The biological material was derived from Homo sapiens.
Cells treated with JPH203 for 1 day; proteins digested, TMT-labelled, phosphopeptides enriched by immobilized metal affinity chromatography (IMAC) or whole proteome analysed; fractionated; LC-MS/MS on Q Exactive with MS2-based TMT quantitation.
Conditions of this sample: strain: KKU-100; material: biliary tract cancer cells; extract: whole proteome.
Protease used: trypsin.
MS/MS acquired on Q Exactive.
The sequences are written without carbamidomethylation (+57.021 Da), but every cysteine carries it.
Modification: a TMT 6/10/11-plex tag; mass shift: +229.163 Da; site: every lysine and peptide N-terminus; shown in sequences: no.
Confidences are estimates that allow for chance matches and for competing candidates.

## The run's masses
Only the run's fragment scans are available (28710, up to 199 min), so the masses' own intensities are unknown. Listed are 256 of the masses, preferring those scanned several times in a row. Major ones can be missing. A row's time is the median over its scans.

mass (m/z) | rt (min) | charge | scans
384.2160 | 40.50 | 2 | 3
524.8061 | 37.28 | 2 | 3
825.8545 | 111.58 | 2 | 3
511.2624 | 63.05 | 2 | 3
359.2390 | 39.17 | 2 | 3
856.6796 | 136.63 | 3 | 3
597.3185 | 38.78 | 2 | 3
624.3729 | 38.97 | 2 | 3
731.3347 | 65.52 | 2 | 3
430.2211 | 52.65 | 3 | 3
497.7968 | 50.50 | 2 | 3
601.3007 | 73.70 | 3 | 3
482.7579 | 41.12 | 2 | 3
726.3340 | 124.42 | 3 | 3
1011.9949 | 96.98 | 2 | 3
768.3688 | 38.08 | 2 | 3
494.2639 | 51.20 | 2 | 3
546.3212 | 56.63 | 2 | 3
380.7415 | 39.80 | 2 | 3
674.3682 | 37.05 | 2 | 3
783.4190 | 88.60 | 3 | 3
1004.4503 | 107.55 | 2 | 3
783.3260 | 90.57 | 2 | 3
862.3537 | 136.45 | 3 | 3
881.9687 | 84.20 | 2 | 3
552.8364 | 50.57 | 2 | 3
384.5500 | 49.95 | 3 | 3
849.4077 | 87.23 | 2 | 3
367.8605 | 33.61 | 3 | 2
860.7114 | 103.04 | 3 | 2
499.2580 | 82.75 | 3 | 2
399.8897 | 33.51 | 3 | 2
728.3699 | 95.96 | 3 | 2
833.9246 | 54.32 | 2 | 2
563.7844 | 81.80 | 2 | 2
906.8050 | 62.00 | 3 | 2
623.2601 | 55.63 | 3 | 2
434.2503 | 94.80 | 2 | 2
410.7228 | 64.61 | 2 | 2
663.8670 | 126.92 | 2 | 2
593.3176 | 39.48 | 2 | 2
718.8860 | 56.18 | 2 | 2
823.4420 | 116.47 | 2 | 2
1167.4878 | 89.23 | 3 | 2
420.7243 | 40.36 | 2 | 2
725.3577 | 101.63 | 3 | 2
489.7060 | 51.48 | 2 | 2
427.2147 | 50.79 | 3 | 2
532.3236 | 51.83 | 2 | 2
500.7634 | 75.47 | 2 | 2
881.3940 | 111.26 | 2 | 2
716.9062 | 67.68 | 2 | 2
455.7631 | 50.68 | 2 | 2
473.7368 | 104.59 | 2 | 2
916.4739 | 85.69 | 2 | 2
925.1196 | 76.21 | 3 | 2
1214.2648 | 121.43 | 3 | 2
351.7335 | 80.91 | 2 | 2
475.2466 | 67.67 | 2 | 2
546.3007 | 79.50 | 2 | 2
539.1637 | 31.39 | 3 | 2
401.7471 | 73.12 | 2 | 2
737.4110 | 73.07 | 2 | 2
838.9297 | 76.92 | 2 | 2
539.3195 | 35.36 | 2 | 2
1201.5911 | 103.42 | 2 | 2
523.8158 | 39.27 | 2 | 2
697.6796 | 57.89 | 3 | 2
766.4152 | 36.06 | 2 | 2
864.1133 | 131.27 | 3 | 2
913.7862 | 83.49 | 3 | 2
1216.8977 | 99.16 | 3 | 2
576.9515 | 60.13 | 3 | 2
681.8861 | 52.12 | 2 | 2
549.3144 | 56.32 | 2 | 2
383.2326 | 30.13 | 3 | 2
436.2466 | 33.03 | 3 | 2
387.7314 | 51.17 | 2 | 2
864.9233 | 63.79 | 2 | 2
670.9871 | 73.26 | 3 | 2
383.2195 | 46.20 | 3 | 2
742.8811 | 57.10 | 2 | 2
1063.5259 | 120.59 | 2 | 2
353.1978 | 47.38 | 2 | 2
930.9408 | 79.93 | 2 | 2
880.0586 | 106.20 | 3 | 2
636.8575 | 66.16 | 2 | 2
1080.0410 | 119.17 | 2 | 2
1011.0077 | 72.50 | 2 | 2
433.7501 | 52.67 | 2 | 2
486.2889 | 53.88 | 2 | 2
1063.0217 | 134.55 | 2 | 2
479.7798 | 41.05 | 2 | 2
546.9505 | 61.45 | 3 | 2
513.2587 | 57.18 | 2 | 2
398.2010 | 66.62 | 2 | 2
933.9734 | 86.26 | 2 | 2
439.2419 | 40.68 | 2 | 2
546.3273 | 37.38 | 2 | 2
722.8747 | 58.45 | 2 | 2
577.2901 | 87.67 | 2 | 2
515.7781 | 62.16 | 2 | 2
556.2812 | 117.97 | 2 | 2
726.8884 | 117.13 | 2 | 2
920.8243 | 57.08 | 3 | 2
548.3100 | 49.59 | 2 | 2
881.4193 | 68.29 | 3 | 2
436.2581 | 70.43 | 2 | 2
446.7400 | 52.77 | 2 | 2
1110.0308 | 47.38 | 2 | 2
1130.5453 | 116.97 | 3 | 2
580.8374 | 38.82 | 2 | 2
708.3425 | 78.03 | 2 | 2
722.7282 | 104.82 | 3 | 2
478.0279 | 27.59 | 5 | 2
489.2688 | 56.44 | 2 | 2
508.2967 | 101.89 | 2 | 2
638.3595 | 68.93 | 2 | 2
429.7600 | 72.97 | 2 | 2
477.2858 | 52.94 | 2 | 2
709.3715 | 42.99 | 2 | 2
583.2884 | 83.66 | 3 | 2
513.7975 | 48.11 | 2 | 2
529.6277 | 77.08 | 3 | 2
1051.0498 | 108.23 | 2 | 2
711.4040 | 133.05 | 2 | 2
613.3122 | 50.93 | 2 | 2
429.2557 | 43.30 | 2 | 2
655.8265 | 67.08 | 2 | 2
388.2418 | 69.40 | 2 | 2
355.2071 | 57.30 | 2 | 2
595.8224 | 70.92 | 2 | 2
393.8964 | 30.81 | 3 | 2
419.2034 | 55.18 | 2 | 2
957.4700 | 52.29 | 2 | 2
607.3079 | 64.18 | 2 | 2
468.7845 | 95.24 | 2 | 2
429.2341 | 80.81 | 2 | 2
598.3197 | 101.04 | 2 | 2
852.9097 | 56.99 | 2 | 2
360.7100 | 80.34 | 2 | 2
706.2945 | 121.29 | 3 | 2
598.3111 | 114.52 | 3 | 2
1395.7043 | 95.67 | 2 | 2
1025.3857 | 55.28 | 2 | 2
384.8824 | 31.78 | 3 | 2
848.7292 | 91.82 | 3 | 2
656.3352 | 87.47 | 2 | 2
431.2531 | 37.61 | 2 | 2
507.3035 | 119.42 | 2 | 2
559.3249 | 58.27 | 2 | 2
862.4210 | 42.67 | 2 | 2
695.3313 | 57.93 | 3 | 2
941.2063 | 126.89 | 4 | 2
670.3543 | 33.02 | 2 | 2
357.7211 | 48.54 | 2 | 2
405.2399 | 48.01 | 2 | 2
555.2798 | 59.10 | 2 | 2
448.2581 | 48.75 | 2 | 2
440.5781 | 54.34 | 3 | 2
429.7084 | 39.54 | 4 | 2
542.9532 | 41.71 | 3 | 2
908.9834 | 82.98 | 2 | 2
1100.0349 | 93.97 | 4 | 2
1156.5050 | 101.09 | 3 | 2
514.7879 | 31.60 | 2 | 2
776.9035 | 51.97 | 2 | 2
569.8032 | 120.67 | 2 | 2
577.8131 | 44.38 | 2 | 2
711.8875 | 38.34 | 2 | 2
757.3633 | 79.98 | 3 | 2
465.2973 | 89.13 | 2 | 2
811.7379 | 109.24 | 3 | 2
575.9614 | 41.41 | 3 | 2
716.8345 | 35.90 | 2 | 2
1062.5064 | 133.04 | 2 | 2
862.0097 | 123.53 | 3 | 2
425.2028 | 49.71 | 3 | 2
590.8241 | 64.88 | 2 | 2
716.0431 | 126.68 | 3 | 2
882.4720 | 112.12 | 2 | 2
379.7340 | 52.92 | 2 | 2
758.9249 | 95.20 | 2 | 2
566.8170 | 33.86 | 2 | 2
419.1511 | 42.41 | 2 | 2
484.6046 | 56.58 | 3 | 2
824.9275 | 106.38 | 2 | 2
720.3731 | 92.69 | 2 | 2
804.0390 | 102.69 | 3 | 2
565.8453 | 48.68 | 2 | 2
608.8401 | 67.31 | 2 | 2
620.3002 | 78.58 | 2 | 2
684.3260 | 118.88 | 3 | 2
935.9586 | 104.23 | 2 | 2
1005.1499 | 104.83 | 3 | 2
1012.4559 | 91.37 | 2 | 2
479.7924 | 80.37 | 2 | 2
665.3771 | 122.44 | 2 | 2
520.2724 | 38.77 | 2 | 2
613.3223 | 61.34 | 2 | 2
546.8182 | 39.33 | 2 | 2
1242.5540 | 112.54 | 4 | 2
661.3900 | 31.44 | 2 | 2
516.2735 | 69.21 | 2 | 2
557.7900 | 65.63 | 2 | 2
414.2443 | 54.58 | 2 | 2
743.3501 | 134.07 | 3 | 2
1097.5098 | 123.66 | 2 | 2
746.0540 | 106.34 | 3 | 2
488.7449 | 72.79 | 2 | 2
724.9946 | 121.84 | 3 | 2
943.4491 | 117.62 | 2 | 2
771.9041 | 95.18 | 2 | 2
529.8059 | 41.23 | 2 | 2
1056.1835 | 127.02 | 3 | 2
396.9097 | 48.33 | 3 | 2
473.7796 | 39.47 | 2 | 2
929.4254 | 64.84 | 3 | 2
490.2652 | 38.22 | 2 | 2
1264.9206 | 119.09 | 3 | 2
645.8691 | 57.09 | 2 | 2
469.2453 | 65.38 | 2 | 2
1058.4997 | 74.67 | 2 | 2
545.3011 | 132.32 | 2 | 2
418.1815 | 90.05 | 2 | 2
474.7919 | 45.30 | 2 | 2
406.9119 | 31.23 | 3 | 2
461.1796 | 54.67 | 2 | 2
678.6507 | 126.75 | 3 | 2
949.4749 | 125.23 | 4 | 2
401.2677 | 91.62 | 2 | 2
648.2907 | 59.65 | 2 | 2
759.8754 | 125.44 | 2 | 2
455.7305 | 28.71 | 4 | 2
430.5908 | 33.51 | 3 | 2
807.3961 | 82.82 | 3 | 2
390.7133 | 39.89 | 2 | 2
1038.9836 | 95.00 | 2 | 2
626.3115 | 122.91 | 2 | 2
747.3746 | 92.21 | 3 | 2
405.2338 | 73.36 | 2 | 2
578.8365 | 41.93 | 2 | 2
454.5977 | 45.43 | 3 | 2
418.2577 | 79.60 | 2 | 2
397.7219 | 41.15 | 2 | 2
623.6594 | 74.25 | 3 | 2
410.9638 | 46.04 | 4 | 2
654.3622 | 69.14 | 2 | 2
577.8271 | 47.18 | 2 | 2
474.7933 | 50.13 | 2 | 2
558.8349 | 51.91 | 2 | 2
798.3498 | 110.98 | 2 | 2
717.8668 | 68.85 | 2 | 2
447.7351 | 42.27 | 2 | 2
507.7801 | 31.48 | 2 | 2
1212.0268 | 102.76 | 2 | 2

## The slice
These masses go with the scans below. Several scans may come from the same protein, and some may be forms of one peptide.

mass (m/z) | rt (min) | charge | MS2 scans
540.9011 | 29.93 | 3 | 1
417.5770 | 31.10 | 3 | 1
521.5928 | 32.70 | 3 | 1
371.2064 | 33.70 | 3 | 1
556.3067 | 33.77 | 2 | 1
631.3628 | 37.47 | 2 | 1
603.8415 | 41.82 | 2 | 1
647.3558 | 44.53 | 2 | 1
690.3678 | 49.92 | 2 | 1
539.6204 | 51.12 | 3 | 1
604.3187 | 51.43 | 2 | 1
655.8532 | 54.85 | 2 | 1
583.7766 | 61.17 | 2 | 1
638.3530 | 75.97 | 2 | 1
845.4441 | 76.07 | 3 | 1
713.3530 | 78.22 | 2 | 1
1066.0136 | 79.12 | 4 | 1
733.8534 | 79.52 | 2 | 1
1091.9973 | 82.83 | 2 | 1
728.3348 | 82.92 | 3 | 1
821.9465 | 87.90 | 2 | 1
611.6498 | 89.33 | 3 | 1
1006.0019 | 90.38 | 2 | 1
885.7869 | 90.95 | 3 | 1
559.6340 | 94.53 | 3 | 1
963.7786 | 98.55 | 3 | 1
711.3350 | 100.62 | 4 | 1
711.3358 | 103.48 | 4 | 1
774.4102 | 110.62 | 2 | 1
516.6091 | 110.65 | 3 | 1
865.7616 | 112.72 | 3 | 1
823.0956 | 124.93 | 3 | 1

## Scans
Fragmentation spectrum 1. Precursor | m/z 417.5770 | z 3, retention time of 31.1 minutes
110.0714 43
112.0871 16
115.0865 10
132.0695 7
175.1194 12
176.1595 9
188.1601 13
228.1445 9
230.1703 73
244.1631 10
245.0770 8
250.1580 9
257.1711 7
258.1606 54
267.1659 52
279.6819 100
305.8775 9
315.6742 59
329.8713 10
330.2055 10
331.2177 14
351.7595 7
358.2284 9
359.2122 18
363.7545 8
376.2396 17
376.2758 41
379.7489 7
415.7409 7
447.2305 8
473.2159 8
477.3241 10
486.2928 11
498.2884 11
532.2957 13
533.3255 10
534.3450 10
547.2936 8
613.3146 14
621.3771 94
Ions assigned: 112.09 [R-NH3 immonium], 230.17 [cleaved tag], 258.16 [b2++], 315.67 [b3++], 331.22 [a1], 359.21 [b1], 376.28 [y1], 477.32 [y2], 498.29 [b2-NH3], 534.35 [y3], 613.31 [b3-NH3], 621.38 [y4]
Possible identities:
  ERN(+0.98)SGTK - 0.99

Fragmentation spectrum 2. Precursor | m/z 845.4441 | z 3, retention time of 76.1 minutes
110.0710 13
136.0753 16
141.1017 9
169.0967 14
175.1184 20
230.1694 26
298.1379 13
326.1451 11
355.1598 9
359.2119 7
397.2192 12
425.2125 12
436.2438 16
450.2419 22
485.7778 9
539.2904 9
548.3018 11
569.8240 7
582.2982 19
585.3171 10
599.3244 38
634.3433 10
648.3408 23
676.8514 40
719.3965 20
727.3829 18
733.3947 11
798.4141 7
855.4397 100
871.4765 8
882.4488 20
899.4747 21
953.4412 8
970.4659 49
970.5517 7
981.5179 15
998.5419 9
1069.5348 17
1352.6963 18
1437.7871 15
Ions assigned: 141.10 [PA-CO internal], 169.10 [PA internal], 175.12 [y1], 230.17 [cleaved tag], 298.14 [PAE internal], 326.15 [PGGGG internal], 355.16 [PAEG internal], 359.21 [b1], 425.21 [PGGGGV internal], 450.24 [b6++], 548.30 [b8++], 582.30 [y7-NH3], 585.32 [b3-NH3], 599.32 [y7], 648.34 [b10++], 676.85 [b11++], 727.38 [y9], 733.39 [b12++], 798.41 [y10], 855.44 [y11], 871.48 [a6], 882.45 [b6-NH3], 899.47 [b6], 953.44 [y12-NH3], 970.47 [y12], 970.55 [a7], 981.52 [b7-NH3], 998.54 [b7], 1069.53 [y13], 1352.70 [b11]
Possible identities:
  ESRPAEVPAEGLVN(+0.98)GAGAPGGGGVR - 0.99

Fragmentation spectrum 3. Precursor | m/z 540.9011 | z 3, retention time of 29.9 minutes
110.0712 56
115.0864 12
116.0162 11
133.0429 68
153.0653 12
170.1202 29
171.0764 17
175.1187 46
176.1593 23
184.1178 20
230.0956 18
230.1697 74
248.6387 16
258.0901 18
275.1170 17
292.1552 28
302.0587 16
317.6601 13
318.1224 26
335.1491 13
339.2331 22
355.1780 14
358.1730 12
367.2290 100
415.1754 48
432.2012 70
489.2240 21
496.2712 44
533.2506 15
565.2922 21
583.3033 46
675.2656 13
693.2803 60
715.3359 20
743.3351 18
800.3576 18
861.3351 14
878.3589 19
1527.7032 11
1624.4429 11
Ions assigned: 110.07 [H immonium], 133.04 [C(cam) immonium], 175.12 [y1], 184.12 [b1++], 230.10 [PC-CO internal], 230.17 [cleaved tag], 248.64 [b2++], 258.09 [PC internal], 292.16 [b3++], 318.12 [y2-NH3], 335.15 [y2], 339.23 [a1], 367.23 [b1], 415.18 [y3-NH3], 432.20 [y3], 496.27 [b2], 533.25 [y4], 565.29 [b3-H2O], 583.30 [b3], 675.27 [y5-H2O], 693.28 [y5], 715.34 [a4], 743.34 [b4], 800.36 [b5], 861.34 [y7-NH3], 878.36 [y7]
Possible identities:
  HESCGQCTPCR - 0.99

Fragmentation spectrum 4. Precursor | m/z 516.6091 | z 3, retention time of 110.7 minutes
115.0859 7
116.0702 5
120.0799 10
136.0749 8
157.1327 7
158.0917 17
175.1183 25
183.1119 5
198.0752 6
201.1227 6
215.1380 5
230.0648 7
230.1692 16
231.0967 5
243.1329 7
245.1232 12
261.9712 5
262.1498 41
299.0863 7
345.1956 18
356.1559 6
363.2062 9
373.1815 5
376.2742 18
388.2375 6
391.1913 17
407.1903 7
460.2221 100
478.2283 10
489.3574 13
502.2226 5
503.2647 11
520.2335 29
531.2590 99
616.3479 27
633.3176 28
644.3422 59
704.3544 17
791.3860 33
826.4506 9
Ions assigned: 158.09 [y1-NH3], 175.12 [y1], 183.11 [LS-H2O internal], 201.12 [LS internal], 215.14 [IE-CO internal], 230.17 [cleaved tag], 243.13 [IE internal], 245.12 [y2-NH3], 262.15 [y2], 345.20 [b1], 373.18 [y3-H2O], 391.19 [y3], 460.22 [b2], 502.22 [y4-H2O], 503.26 [a3], 520.23 [y4], 531.26 [b3], 616.35 [a4], 633.32 [y5], 644.34 [b4], 704.35 [y6], 791.39 [y7], 826.45 [b6-H2O]
Possible identities:
  DN(+0.98)ALLSAIEESR - 0.99

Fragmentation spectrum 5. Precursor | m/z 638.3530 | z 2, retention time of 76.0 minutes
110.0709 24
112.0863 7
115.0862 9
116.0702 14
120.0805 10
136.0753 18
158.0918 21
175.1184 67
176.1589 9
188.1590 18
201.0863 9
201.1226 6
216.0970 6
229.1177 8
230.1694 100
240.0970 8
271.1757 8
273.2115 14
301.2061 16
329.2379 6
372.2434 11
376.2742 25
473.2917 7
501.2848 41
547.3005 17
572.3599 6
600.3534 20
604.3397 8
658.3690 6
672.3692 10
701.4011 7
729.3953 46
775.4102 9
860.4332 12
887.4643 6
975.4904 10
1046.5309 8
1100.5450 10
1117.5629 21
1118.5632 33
Ions assigned: 112.09 [R-NH3 immonium], 158.09 [y1-NH3], 175.12 [y1], 201.09 [AE internal], 201.12 [EV-CO internal], 229.12 [EV internal], 230.17 [cleaved tag], 271.18 [y2-NH3], 273.21 [a1], 301.21 [b1], 372.24 [b2], 473.29 [a3], 501.28 [b3], 547.30 [y4], 572.36 [a4], 600.35 [b4], 701.40 [a5], 729.40 [b5], 775.41 [y6], 860.43 [b6], 975.49 [y8]
Possible identities:
  AAEVEMQLR - 0.99

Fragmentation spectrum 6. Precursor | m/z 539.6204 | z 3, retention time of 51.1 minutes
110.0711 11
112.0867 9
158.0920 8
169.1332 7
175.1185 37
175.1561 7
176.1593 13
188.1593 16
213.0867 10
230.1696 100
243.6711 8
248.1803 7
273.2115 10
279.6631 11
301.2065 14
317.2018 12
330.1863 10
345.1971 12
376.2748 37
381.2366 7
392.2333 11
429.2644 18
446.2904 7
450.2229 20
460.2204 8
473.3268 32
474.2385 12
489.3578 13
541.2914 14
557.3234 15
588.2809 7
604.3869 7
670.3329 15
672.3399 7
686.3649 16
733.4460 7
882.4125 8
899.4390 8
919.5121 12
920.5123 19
Ions assigned: 112.09 [R-NH3 immonium], 230.17 [cleaved tag], 279.66 [b3++], 376.27 [y1], 450.22 [b6++], 473.33 [y2], 541.29 [b3-NH3], 670.33 [b4-NH3], 882.41 [b6-NH3], 899.44 [b6]
Possible identities:
  GRDEPN(+0.98)MNPK - 0.70
  AQQELEEQTRR - 0.15

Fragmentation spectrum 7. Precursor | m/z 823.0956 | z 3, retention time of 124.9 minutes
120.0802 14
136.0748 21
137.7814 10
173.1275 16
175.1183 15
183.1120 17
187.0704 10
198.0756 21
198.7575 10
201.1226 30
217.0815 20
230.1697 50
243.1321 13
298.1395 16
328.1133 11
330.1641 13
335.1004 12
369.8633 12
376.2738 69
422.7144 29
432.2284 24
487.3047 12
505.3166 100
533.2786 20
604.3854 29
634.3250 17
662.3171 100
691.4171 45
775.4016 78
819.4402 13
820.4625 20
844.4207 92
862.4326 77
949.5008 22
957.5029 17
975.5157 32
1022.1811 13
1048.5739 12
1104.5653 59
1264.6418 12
Ions assigned: 173.13 [IS-CO internal], 183.11 [IS-H2O internal], 201.12 [IS internal], 217.08 [DT internal], 230.17 [cleaved tag], 243.13 [EI internal], 330.16 [EIS internal], 376.27 [y1], 432.23 [b2], 487.30 [y2-H2O], 505.32 [y2], 533.28 [b3], 604.39 [y3], 634.33 [a4], 662.32 [b4], 691.42 [y4], 775.40 [b5], 820.46 [y5], 844.42 [b6-H2O], 862.43 [b6], 949.50 [y6], 957.50 [b7-H2O], 975.52 [b7], 1048.57 [y7], 1104.57 [b8], 1264.64 [y9]
Possible identities:
  SDTEISLEVTDVEESVEK - 0.99

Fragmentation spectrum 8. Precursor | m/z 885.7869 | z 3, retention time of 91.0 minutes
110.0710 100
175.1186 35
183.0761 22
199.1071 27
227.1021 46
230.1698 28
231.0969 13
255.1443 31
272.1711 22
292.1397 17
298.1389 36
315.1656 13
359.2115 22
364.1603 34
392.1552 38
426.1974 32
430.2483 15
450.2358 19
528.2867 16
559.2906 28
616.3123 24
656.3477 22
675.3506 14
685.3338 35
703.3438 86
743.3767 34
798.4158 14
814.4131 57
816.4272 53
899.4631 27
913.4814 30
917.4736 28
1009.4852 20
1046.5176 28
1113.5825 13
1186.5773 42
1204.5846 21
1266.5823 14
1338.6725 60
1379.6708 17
Ions assigned: 175.12 [y1], 199.11 [PE-CO internal], 227.10 [PE internal], 230.17 [cleaved tag], 231.10 [TE internal], 255.14 [y2-NH3], 272.17 [y2], 298.14 [PEA internal], 315.17 [VASG internal], 359.21 [b1], 426.20 [PEAQ internal], 430.25 [b2], 528.29 [y6], 559.29 [b3], 616.31 [b4], 656.35 [y8], 675.35 [a5], 685.33 [b5-H2O], 703.34 [b5], 743.38 [y9], 798.42 [b6-H2O], 814.41 [y10], 816.43 [b6], 899.46 [b7-H2O], 913.48 [y11], 917.47 [b7], 1046.52 [b8], 1186.58 [b10-H2O], 1204.58 [b10], 1338.67 [y15]
Possible identities:
  EAEGSLTEASLPEAQVASGAGAGAPR - 0.99

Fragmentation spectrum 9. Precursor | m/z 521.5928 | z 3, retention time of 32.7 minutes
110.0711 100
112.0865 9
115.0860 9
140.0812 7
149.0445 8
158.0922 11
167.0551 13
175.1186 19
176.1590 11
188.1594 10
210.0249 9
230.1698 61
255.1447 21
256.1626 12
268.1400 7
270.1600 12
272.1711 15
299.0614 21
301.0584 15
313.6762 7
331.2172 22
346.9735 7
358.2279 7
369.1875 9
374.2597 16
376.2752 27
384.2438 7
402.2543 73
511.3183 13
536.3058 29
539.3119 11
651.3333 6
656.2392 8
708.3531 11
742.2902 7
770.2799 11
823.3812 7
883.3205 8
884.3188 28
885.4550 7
Ions assigned: 110.07 [H immonium], 230.17 [cleaved tag], 270.16 [b3++], 313.68 [b4++], 331.22 [b1], 374.26 [a2], 376.28 [y1], 384.24 [b2-H2O], 402.25 [b2], 511.32 [a3], 536.31 [y2], 539.31 [b3], 651.33 [y3], 708.35 [y4], 823.38 [y5]
Possible identities:
  TAHSNDGDCK - 0.99

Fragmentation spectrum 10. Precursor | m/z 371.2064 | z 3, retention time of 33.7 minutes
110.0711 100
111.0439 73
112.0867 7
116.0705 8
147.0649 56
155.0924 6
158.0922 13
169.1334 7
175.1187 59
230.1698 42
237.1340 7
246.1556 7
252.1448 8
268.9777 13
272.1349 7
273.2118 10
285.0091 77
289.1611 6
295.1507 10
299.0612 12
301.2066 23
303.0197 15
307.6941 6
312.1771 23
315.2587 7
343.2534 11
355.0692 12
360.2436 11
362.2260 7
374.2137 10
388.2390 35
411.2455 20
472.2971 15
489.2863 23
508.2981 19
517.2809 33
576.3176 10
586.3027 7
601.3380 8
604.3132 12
Ions assigned: 110.07 [H immonium], 112.09 [R-NH3 immonium], 158.09 [y1-NH3], 175.12 [y1], 230.17 [cleaved tag], 237.13 [VH internal], 273.21 [a1], 289.16 [y5-H2O++], 295.15 [y2-NH3], 301.21 [b1], 312.18 [y2], 360.24 [a2], 388.24 [b2], 411.25 [y3], 489.29 [a3], 508.30 [y4], 517.28 [b3], 576.32 [a4], 586.30 [b4-H2O], 604.31 [b4]
Possible identities:
  ASESPVHR - 0.99

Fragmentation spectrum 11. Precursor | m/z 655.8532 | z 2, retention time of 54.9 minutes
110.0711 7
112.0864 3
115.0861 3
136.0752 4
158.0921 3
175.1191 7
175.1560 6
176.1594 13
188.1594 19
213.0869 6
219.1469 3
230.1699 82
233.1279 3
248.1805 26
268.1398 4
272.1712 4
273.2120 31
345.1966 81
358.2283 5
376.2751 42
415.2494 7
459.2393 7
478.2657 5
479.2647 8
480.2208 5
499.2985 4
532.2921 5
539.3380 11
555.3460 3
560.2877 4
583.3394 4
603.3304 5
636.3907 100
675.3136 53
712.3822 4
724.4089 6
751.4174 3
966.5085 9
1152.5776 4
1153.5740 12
Ions assigned: 136.08 [Y immonium], 213.09 [DP internal], 230.17 [cleaved tag], 345.20 [b1], 376.28 [y1], 459.24 [b2], 532.29 [a3], 539.34 [y2], 560.29 [b3], 636.39 [y3], 675.31 [b4], 751.42 [y4], 966.51 [y6]
Possible identities:
  N(+0.98)NTDPYK - 0.99

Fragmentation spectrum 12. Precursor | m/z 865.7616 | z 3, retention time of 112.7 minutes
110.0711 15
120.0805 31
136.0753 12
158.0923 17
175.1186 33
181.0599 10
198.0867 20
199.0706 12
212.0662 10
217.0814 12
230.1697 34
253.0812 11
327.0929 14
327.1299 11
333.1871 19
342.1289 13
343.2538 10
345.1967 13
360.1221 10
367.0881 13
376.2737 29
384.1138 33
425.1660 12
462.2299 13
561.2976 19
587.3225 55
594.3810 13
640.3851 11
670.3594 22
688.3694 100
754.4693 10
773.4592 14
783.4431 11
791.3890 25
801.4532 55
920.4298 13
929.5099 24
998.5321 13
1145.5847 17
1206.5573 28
Ions assigned: 158.09 [y1-NH3], 175.12 [y1], 199.07 [DT-H2O internal], 217.08 [DT internal], 230.17 [cleaved tag], 333.19 [y3], 343.25 [b1], 462.23 [y4], 561.30 [y5], 587.32 [b3], 670.36 [b4-H2O], 688.37 [b4], 773.46 [a5], 783.44 [b5-H2O], 791.39 [y7], 801.45 [b5], 920.43 [y8], 929.51 [b6], 998.53 [b7-H2O], 1145.58 [b8], 1206.56 [y11]
Possible identities:
  IEDTIQSEMLGTQETEVEASR - 0.99

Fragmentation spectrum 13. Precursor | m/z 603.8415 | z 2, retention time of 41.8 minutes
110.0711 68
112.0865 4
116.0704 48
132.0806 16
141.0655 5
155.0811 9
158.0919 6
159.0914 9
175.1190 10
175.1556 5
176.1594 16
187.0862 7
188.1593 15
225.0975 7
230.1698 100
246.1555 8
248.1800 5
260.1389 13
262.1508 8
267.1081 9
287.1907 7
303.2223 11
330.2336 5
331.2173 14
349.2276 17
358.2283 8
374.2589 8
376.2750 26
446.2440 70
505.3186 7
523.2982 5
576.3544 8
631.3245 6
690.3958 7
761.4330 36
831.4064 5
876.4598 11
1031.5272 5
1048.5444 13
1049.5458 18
Ions assigned: 230.17 [cleaved tag], 303.22 [a1], 331.22 [b1], 376.28 [y1], 446.24 [b2], 505.32 [y2], 576.35 [y3], 631.32 [b4], 690.40 [y4], 761.43 [y5], 831.41 [b6], 876.46 [y6]
Possible identities:
  TN(+0.98)ANAEK - 0.99

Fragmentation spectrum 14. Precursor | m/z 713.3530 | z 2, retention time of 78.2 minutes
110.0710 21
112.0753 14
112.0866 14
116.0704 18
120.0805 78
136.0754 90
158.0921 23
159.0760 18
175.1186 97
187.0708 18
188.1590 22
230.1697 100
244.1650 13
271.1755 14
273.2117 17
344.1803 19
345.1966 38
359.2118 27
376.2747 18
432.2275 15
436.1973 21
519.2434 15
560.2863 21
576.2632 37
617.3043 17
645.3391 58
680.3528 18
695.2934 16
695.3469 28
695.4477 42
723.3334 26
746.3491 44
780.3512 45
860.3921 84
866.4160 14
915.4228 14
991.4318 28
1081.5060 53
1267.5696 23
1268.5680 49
Ions assigned: 112.09 [R-NH3 immonium], 120.08 [F immonium], 158.09 [y1-NH3], 159.08 [GE-CO internal], 175.12 [y1], 187.07 [GE internal], 230.17 [cleaved tag], 271.18 [y2-NH3], 345.20 [b1], 432.23 [b2], 560.29 [b3], 617.30 [b4], 680.35 [y5], 746.35 [b5], 860.39 [b6], 866.42 [y7], 991.43 [b7], 1081.51 [y9]
Possible identities:
  DSQGENMFLR - 0.99
Looks chimeric with: ECGFGYGEDAQCVTCR (3+, m/z 713.30): 436.20 [y3], 519.24 [b2], 576.26 [b3], 695.29 [y5], 723.33 [b4], 780.35 [b5]

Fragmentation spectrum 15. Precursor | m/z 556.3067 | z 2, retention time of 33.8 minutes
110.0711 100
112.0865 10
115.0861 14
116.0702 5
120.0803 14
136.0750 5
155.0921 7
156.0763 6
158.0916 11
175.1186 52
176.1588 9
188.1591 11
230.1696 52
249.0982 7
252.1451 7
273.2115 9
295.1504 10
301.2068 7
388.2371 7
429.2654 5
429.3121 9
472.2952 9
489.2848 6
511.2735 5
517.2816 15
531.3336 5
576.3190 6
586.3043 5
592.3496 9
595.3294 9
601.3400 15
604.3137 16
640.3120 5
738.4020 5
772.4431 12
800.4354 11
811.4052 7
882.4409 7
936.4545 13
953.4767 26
Same neutral mass as scan 10, in a different charge state and at about the same time. The peaks in common include scan 10's b1, b2, b3, b4 and y1.
Ions assigned: 110.07 [H immonium], 112.09 [R-NH3 immonium], 158.09 [y1-NH3], 175.12 [y1], 230.17 [cleaved tag], 273.21 [a1], 295.15 [y2-NH3], 301.21 [b1], 388.24 [b2], 489.28 [a3], 517.28 [b3], 576.32 [a4], 586.30 [b4-H2O], 595.33 [y5], 604.31 [b4], 772.44 [a6], 800.44 [b6], 811.41 [y7]
Possible identities:
  ASESPVHR - 0.98

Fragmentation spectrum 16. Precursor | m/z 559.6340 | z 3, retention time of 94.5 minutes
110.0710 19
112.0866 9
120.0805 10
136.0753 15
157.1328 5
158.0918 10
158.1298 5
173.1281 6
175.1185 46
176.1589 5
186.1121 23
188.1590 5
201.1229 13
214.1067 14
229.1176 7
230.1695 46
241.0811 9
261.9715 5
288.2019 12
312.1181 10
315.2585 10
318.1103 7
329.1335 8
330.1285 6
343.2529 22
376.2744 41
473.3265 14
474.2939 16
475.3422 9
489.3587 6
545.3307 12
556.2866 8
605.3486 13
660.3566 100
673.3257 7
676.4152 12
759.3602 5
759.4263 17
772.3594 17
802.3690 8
Ions assigned: 112.09 [R-NH3 immonium], 158.09 [y1-NH3], 175.12 [y1], 201.12 [VE-CO internal], 229.12 [VE internal], 230.17 [cleaved tag], 315.26 [a1], 318.11 [MAD internal], 343.25 [b1], 474.29 [b2], 545.33 [b3], 660.36 [b4], 673.33 [y5-NH3], 759.43 [b5], 802.37 [y6-NH3]
Possible identities:
  LMADVVEEETRR - 0.99

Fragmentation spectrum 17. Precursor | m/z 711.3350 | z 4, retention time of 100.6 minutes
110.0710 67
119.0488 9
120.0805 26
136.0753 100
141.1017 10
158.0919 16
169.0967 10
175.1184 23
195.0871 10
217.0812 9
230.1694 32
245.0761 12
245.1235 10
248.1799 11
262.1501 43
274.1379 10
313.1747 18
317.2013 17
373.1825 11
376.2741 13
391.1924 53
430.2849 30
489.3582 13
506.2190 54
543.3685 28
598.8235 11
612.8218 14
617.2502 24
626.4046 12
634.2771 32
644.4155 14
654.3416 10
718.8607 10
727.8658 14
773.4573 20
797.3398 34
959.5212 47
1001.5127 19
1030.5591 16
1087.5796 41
Ions assigned: 110.07 [H immonium], 120.08 [F immonium], 136.08 [Y immonium], 158.09 [y1-NH3], 175.12 [y1], 195.09 [GH internal], 217.08 [TD internal], 230.17 [cleaved tag], 245.08 [DE internal], 245.12 [y2-NH3], 262.15 [y2], 317.20 [b1], 373.18 [y3-H2O], 391.19 [y3], 430.28 [b2], 506.22 [y4], 543.37 [b3], 612.82 [b10++], 617.25 [y5-NH3], 626.40 [b4-H2O], 634.28 [y5], 644.42 [b4], 654.34 [b11-H2O++], 718.86 [b12-H2O++], 727.87 [b12++], 773.46 [b5], 797.34 [y6], 959.52 [b7], 1030.56 [b8], 1087.58 [b9]
Possible identities:
  SLLTEADAGHTEFTDEVYQN(+0.98)ESR - 0.99

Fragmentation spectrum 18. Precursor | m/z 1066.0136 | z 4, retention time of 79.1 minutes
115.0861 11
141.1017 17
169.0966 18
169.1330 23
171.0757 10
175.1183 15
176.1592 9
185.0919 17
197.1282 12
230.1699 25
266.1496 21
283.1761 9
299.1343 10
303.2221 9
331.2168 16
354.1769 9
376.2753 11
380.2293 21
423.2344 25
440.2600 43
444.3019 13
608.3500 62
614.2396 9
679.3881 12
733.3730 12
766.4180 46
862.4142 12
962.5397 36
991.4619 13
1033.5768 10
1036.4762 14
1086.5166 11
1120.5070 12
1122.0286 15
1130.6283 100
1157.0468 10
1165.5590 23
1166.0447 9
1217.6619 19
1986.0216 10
Ions assigned: 141.10 [PA-CO internal], 169.10 [PA internal], 169.13 [PV-CO internal], 175.12 [y1], 185.09 [SP internal], 197.13 [PV internal], 230.17 [cleaved tag], 266.15 [PAP internal], 299.13 [PSN internal], 303.22 [a1], 331.22 [b1], 354.18 [PQQ internal], 423.23 [y4-NH3], 440.26 [y4], 444.30 [b2], 608.35 [y6], 614.24 [PSNAED internal], 679.39 [y7], 733.37 [b4], 766.42 [y8], 862.41 [b5], 962.54 [y10], 991.46 [b6], 1033.58 [y11], 1036.48 [b16++], 1120.51 [b7], 1130.63 [y12], 1217.66 [y13]
Possible identities:
  TLCEEEEEGQGRPQQAVASPSNAEDTSPAPVSAPAPPAR isolated at M+1 - 0.75
  TLCEEEEEGQGRPQQAVASPSN(+0.98)AEDTSPAPVSAPAPPAR - 0.05

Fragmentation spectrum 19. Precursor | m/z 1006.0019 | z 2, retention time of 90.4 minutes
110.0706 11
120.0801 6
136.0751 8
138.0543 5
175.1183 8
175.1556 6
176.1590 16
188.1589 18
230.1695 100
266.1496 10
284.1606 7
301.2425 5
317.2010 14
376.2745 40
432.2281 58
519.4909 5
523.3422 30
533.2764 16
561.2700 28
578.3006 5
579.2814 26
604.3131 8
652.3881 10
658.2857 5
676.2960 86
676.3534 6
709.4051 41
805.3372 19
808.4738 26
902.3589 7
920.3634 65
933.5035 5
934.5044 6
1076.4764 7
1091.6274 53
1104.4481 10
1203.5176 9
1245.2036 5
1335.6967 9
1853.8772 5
Ions assigned: 120.08 [F immonium], 230.17 [cleaved tag], 266.15 [PSV-H2O internal], 284.16 [PSV internal], 317.20 [b1], 376.27 [y1], 432.23 [b2], 523.34 [y2], 533.28 [a3], 561.27 [b3], 652.39 [y3], 658.29 [b4-H2O], 676.30 [b4], 709.41 [y4], 805.34 [b5], 808.47 [y5], 902.36 [b6-H2O], 920.36 [b6], 1091.63 [y8], 1104.45 [b8], 1203.52 [b9], 1335.70 [y10]
Possible identities:
  SDEN(+0.98)EDPSVVGEFK - 0.99

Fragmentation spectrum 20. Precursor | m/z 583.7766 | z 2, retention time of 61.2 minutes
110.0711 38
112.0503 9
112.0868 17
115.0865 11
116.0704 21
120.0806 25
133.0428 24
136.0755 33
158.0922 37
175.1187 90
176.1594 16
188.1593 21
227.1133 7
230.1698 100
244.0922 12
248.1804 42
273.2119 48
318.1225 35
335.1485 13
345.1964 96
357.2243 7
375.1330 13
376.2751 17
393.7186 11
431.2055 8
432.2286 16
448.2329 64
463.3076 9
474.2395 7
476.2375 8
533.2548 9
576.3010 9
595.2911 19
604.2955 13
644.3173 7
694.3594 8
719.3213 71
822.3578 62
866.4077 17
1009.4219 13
Ions assigned: 112.09 [R-NH3 immonium], 133.04 [C(cam) immonium], 158.09 [y1-NH3], 175.12 [y1], 230.17 [cleaved tag], 244.09 [GAD internal], 318.12 [y2-NH3], 335.15 [y2], 345.20 [b1], 375.13 [MGAD internal], 431.21 [y3-NH3], 448.23 [y3], 476.24 [b2], 533.25 [b3], 576.30 [a4], 604.30 [b4], 719.32 [b5], 822.36 [y7]
Possible identities:
  N(+0.98)MGADLCR - 0.99

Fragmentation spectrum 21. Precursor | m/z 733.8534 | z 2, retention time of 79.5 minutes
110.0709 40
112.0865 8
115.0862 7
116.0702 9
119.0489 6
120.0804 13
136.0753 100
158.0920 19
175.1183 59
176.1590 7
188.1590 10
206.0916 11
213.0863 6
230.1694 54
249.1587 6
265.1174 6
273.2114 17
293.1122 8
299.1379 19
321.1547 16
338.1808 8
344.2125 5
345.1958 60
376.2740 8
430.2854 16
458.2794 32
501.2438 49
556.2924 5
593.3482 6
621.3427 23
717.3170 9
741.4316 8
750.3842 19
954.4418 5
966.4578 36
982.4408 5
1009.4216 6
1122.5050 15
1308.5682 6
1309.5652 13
Ions assigned: 112.09 [R-NH3 immonium], 136.08 [Y immonium], 158.09 [y1-NH3], 175.12 [y1], 230.17 [cleaved tag], 265.12 [YE-CO internal], 293.11 [YE internal], 321.15 [y2-NH3], 338.18 [y2], 345.20 [b1], 430.29 [a2], 458.28 [b2], 501.24 [y3], 593.35 [a3], 621.34 [b3], 717.32 [y5], 750.38 [b4], 966.46 [b6], 1009.42 [y7], 1122.51 [y8]
Possible identities:
  DIYETDYYR - 0.99

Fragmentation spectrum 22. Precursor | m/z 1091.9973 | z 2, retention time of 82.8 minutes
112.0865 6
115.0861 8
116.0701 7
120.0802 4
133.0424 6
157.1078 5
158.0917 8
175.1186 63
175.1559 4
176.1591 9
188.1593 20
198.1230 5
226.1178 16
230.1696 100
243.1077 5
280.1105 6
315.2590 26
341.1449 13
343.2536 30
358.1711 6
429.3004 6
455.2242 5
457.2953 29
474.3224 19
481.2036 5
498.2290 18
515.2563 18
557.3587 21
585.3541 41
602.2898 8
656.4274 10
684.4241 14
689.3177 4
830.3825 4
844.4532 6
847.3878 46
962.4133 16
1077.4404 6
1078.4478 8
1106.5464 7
Ions assigned: 112.09 [R-NH3 immonium], 120.08 [F immonium], 133.04 [C(cam) immonium], 157.11 [y1-H2O], 158.09 [y1-NH3], 175.12 [y1], 198.12 [PQ-CO internal], 226.12 [PQ internal], 230.17 [cleaved tag], 243.11 [NQ internal], 315.26 [a1], 341.14 [PQD internal], 343.25 [b1], 429.30 [a2], 457.30 [b2], 498.23 [y4-NH3], 515.26 [y4], 557.36 [a3], 585.35 [b3], 602.29 [y5], 656.43 [a4], 684.42 [b4], 689.32 [y6], 844.45 [b5], 847.39 [y8], 962.41 [y9], 1077.44 [y10], 1106.55 [b7]
Possible identities:
  LNQVCFDDDGTSSPQDR - 0.99

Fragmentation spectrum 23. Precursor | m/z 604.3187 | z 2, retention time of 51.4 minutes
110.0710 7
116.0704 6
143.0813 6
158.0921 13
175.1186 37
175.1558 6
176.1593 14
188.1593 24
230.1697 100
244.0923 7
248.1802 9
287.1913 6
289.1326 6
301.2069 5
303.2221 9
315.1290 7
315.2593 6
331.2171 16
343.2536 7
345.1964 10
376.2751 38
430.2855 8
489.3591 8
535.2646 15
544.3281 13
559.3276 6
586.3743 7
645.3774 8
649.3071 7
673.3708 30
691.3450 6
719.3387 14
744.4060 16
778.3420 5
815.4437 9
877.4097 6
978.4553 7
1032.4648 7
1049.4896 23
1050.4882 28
Ions assigned: 158.09 [y1-NH3], 175.12 [y1], 230.17 [cleaved tag], 289.13 [y2-NH3], 303.22 [a1], 315.13 [NEA internal], 331.22 [b1], 430.29 [b2], 535.26 [y5], 544.33 [b3], 645.38 [a4], 673.37 [b4], 744.41 [b5], 778.34 [y7], 815.44 [b6], 877.41 [y8]
Possible identities:
  TVNEAASMR - 0.99

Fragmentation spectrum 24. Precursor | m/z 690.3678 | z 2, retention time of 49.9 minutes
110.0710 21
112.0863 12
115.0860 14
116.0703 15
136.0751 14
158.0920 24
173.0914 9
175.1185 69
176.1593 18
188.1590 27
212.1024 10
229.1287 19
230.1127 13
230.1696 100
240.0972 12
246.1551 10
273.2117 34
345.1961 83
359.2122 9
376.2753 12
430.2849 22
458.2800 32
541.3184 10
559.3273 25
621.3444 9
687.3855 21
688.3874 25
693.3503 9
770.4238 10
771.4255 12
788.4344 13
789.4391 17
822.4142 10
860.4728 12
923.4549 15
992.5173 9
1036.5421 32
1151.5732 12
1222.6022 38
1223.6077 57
Ions assigned: 112.09 [R-NH3 immonium], 158.09 [y1-NH3], 175.12 [y1], 229.13 [y2-NH3], 230.17 [cleaved tag], 246.16 [y2], 345.20 [b1], 430.28 [a2], 458.28 [b2], 541.32 [b3-H2O], 559.33 [b3], 687.39 [b4], 693.35 [y7], 770.42 [b5-H2O], 788.43 [b5]
Possible identities:
  DLTQTASSTAR - 0.99

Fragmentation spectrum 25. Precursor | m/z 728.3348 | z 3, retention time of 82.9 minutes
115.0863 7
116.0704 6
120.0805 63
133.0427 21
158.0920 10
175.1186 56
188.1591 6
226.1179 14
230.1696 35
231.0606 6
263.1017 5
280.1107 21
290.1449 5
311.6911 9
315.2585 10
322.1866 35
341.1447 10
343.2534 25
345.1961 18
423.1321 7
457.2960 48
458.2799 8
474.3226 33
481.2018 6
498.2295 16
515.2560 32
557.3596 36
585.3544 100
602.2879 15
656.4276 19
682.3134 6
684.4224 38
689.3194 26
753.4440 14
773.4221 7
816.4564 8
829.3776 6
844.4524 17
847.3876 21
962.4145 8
Same neutral mass as scan 22, at another charge and at about the same time. Recurring here: scan 22's b4, b5, y1, y4, y5, y6, y8 and y9.
Ions assigned: 120.08 [F immonium], 133.04 [C(cam) immonium], 158.09 [y1-NH3], 175.12 [y1], 226.12 [PQ internal], 230.17 [cleaved tag], 231.06 [DD internal], 263.10 [FD internal], 290.14 [y2], 315.26 [a1], 341.14 [PQD internal], 343.25 [b1], 423.13 [CFD internal], 457.30 [b2], 498.23 [y4-NH3], 515.26 [y4], 557.36 [a3], 585.35 [b3], 602.29 [y5], 656.43 [a4], 684.42 [b4], 689.32 [y6], 816.46 [a5], 829.38 [y8-H2O], 844.45 [b5], 847.39 [y8], 962.41 [y9]
Possible identities:
  LNQVCFDDDGTSSPQDR - 0.99

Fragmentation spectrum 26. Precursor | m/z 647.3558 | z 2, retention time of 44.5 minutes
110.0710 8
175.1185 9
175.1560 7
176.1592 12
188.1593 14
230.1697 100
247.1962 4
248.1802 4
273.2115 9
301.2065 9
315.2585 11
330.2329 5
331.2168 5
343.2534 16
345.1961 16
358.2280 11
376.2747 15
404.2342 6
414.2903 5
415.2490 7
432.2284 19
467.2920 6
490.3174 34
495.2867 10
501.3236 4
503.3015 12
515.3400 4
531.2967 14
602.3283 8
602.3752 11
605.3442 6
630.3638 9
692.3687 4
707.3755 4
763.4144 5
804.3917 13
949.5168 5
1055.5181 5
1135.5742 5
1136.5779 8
Ions assigned: 230.17 [cleaved tag], 345.20 [b1], 376.27 [y1], 404.23 [a2], 432.23 [b2], 490.32 [y2], 503.30 [a3], 531.30 [b3], 602.33 [b4], 605.34 [y3], 763.41 [y5], 804.39 [b6], 949.52 [y7]
Possible identities:
  DSVASN(+0.98)NK - 0.99

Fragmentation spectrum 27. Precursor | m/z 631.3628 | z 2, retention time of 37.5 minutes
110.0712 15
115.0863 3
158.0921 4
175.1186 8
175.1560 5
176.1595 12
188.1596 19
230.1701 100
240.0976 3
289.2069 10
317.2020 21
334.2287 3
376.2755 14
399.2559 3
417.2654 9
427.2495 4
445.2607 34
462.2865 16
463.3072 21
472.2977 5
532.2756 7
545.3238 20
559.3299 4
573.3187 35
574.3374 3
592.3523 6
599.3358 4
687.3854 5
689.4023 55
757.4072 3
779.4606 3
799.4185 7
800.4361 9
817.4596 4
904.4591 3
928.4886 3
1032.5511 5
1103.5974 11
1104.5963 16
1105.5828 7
Ions assigned: 230.17 [cleaved tag], 289.21 [a1], 317.20 [b1], 376.28 [y1], 417.27 [a2], 427.25 [b2-H2O], 445.26 [b2], 463.31 [y2], 545.32 [a3], 573.32 [b3], 574.34 [y3-H2O], 592.35 [y3], 689.40 [y4], 799.42 [b5], 800.44 [y5-NH3], 817.46 [y5], 928.49 [y6-NH3]
Possible identities:
  SQQPESK - 0.99

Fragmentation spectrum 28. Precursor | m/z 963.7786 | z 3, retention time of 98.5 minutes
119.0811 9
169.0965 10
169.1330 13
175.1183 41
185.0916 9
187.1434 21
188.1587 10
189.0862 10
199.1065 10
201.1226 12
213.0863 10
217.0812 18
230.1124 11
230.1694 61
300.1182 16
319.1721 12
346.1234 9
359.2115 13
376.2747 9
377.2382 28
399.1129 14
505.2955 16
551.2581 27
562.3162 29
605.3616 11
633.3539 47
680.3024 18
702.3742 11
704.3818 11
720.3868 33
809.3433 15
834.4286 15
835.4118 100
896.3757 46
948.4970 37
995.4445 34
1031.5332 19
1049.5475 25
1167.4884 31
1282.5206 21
Ions assigned: 175.12 [y1], 189.09 [SE-CO internal], 201.12 [LS internal], 217.08 [SE internal], 230.11 [TQ internal], 230.17 [cleaved tag], 319.17 [y3], 346.12 [SEE internal], 377.24 [b1], 505.30 [b2], 551.26 [y5], 562.32 [b3], 605.36 [a4], 633.35 [b4], 680.30 [y6], 702.37 [b5-H2O], 720.39 [b5], 809.34 [y7], 835.41 [b6], 896.38 [y8], 948.50 [b7], 995.44 [y9], 1031.53 [b8-H2O], 1049.55 [b8], 1167.49 [y11], 1282.52 [y12]
Possible identities:
  FQGASN(+0.98)LTLSETQN(+0.98)GDVSEETMGSR - 0.98

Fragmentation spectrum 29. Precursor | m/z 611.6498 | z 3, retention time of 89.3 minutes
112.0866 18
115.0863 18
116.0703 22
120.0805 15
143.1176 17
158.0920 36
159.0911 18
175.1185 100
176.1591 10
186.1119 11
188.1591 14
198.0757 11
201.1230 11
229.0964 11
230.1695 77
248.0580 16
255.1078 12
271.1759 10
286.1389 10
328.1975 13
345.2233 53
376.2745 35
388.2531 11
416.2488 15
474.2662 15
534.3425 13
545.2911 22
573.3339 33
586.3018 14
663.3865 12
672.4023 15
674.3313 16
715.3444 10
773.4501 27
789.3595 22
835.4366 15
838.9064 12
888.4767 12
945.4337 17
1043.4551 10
Ions assigned: 112.09 [R-NH3 immonium], 158.09 [y1-NH3], 159.09 [W immonium], 175.12 [y1], 201.12 [TV internal], 230.17 [cleaved tag], 271.18 [y2-NH3], 286.14 [VEG internal], 328.20 [y3-NH3], 345.22 [y3], 388.25 [a1], 416.25 [b1], 474.27 [y4], 545.29 [b2], 573.33 [y5], 672.40 [y6], 674.33 [b3], 773.45 [y7], 789.36 [b4], 888.48 [y8], 1043.46 [b6-NH3]
Possible identities:
  WEEDRDTVVEGLR - 0.99

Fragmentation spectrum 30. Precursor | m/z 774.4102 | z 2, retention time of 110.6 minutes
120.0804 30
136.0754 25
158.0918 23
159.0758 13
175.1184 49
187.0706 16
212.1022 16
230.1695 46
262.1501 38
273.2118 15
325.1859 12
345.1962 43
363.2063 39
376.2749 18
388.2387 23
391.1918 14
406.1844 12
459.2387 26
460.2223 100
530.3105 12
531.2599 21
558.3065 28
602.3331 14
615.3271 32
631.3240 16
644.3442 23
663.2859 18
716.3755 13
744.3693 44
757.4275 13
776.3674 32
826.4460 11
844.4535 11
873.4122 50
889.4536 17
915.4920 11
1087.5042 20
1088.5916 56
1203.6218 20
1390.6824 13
Same neutral mass as scan 4, at another charge and at about the same time. Recurring here: scan 4's b1, b2, b3, b4, y1, y2 and y3.
Ions assigned: 158.09 [y1-NH3], 159.08 [SA internal], 175.12 [y1], 187.07 [N(+0.98)A internal], 230.17 [cleaved tag], 262.15 [y2], 345.20 [b1], 391.19 [y3], 460.22 [b2], 531.26 [b3], 644.34 [b4], 757.43 [b5], 826.45 [b6-H2O], 844.45 [b6], 915.49 [b7], 1088.59 [y10], 1203.62 [y11]
Possible identities:
  DN(+0.98)ALLSAIEESR - 0.99

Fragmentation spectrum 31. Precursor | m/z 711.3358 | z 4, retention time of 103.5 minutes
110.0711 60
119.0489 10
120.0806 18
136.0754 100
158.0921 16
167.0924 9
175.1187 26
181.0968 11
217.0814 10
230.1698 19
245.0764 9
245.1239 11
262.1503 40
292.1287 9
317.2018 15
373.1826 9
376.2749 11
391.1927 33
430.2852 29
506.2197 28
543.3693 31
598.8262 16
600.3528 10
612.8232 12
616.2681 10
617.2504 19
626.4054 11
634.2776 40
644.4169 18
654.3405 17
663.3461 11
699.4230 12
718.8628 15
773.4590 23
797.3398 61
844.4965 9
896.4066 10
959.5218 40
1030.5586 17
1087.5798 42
Same precursor as scan 17, but 3 min later. The peaks in common include that scan's b9, b10++, y1, y2, y3, y4, y5 and y6.
Ions assigned: 110.07 [H immonium], 120.08 [F immonium], 136.08 [Y immonium], 158.09 [y1-NH3], 175.12 [y1], 217.08 [TD internal], 230.17 [cleaved tag], 245.08 [DE internal], 245.12 [y2-NH3], 262.15 [y2], 292.13 [YQ internal], 317.20 [b1], 373.18 [y3-H2O], 391.19 [y3], 430.29 [b2], 506.22 [y4], 543.37 [b3], 612.82 [b10++], 616.27 [y5-H2O], 617.25 [y5-NH3], 626.41 [b4-H2O], 634.28 [y5], 644.42 [b4], 654.34 [b11-H2O++], 663.35 [b11++], 718.86 [b12-H2O++], 773.46 [b5], 797.34 [y6], 844.50 [b6], 896.41 [y7], 959.52 [b7], 1030.56 [b8], 1087.58 [b9]
Possible identities:
  SLLTEADAGHTEFTDEVYQN(+0.98)ESR - 0.99

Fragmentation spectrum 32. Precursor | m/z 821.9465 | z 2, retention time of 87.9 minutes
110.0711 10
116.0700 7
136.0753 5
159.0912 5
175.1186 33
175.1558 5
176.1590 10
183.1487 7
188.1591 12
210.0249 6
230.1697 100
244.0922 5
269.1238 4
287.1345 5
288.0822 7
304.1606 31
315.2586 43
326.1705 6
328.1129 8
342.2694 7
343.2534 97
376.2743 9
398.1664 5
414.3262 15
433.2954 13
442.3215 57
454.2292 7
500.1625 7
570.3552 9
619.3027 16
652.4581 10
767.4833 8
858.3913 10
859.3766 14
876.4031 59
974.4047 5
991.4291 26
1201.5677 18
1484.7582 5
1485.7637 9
Ions assigned: 175.12 [y1], 230.17 [cleaved tag], 244.09 [N(+0.98)Q internal], 287.13 [y2-NH3], 304.16 [y2], 315.26 [a1], 326.17 [PLN(+0.98) internal], 343.25 [b1], 414.33 [a2], 442.32 [b2], 454.23 [PLN(+0.98)Q internal], 619.30 [y5], 652.46 [b4], 767.48 [b5], 858.39 [y7-H2O], 859.38 [y7-NH3], 876.40 [y7], 974.40 [y8-NH3], 991.43 [y8], 1201.57 [y10]
Possible identities:
  LVPLN(+0.98)QESVEER - 0.99

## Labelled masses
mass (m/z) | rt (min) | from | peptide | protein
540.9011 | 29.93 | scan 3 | HESCGQCTPCR | NDUFV1
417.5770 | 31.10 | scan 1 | ERN(+0.98)SGTK | NDUFV1
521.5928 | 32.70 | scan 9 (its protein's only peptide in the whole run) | TAHSNDGDCK | DPCD (rests on one peptide)
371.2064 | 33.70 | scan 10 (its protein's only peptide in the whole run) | ASESPVHR | PLPP6 (rests on one peptide)
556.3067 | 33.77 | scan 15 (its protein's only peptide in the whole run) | ASESPVHR | PLPP6 (rests on one peptide)
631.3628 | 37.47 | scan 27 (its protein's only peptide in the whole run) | SQQPESK | DNAAF2 (rests on one peptide)
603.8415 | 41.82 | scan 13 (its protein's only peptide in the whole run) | TN(+0.98)ANAEK | DDX19B (rests on one peptide)
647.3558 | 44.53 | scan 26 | DSVASN(+0.98)NK | NOL8
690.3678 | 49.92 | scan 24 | DLTQTASSTAR | MYOF
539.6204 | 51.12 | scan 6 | GRDEPN(+0.98)MNPK (uncertain) | MYOF (or a close relative), if the peptide is right
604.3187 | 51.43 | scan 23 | TVNEAASMR | IGF1R
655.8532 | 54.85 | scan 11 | N(+0.98)NTDPYK | NUP93
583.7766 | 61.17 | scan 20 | N(+0.98)MGADLCR | PLOD1
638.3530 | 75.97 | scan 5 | AAEVEMQLR | EHBP1L1
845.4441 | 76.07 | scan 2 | ESRPAEVPAEGLVN(+0.98)GAGAPGGGGVR | EHBP1L1
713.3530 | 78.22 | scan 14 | DSQGENMFLR | NUP93
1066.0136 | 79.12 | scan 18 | TLCEEEEEGQGRPQQAVASPSNAEDTSPAPVSAPAPPAR isolated at M+1 (uncertain) | EHBP1L1, if the peptide is right
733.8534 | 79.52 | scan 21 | DIYETDYYR | IGF1R (or a close relative)
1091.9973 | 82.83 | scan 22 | LNQVCFDDDGTSSPQDR | NUP93
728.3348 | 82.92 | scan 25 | LNQVCFDDDGTSSPQDR | NUP93
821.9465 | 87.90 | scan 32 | LVPLN(+0.98)QESVEER | NUP93
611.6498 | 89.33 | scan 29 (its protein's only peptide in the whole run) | WEEDRDTVVEGLR | AGPAT3 (rests on one peptide)
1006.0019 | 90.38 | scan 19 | SDEN(+0.98)EDPSVVGEFK | MYOF
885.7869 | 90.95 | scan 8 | EAEGSLTEASLPEAQVASGAGAGAPR | EHBP1L1
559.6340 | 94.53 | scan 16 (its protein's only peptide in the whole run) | LMADVVEEETRR | DCP1A (rests on one peptide)
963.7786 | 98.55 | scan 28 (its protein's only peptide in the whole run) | FQGASN(+0.98)LTLSETQN(+0.98)GDVSEETMGSR | DDX18 (rests on one peptide)
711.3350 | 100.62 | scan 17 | SLLTEADAGHTEFTDEVYQN(+0.98)ESR | MYOF
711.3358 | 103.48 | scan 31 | SLLTEADAGHTEFTDEVYQN(+0.98)ESR | MYOF
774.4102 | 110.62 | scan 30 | DN(+0.98)ALLSAIEESR | NUP93
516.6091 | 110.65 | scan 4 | DN(+0.98)ALLSAIEESR | NUP93
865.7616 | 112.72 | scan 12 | IEDTIQSEMLGTQETEVEASR | EHBP1L1
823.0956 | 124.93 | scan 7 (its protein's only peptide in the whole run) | SDTEISLEVTDVEESVEK | CHML (rests on one peptide)

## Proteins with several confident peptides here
- Scans 1 and 3: 2 peptides of NADH dehydrogenase [ubiquinone] flavoprotein 1, mitochondrial (NDUFV1, P49821). These scans cover residues 268-274 and 376-386 of its 464 residues.
- Scans 2, 5, 8 and 12: 4 peptides of EH domain-binding protein 1-like protein 1 (EHBP1L1, Q8N3D4). These scans cover residues 690-710, 989-1014, 1228-1252 and 1381-1389 of its 1523 residues. Scan 18 may belong here too.
- Scans 4, 11, 14, 22, 25, 30 and 32: 5 peptides of Nuclear pore complex protein Nup93 (NUP93, Q8N1F7). These scans cover residues 107-118, 381-387, 418-434, 559-568 and 719-730 of its 819 residues.
- Scans 17, 19, 24 and 31: 3 peptides of Myoferlin (MYOF, Q9NZM1). These scans cover residues 918-940, 1030-1040 and 1508-1521 of its 2061 residues. Scan 6 may belong here too.
- Scans 21 and 23: 2 peptides of Insulin-like growth factor 1 receptor (IGF1R, P08069). These scans cover residues 1034-1042 and 1159-1167 of its 1367 residues. 1 of the peptides could also come from a close relative.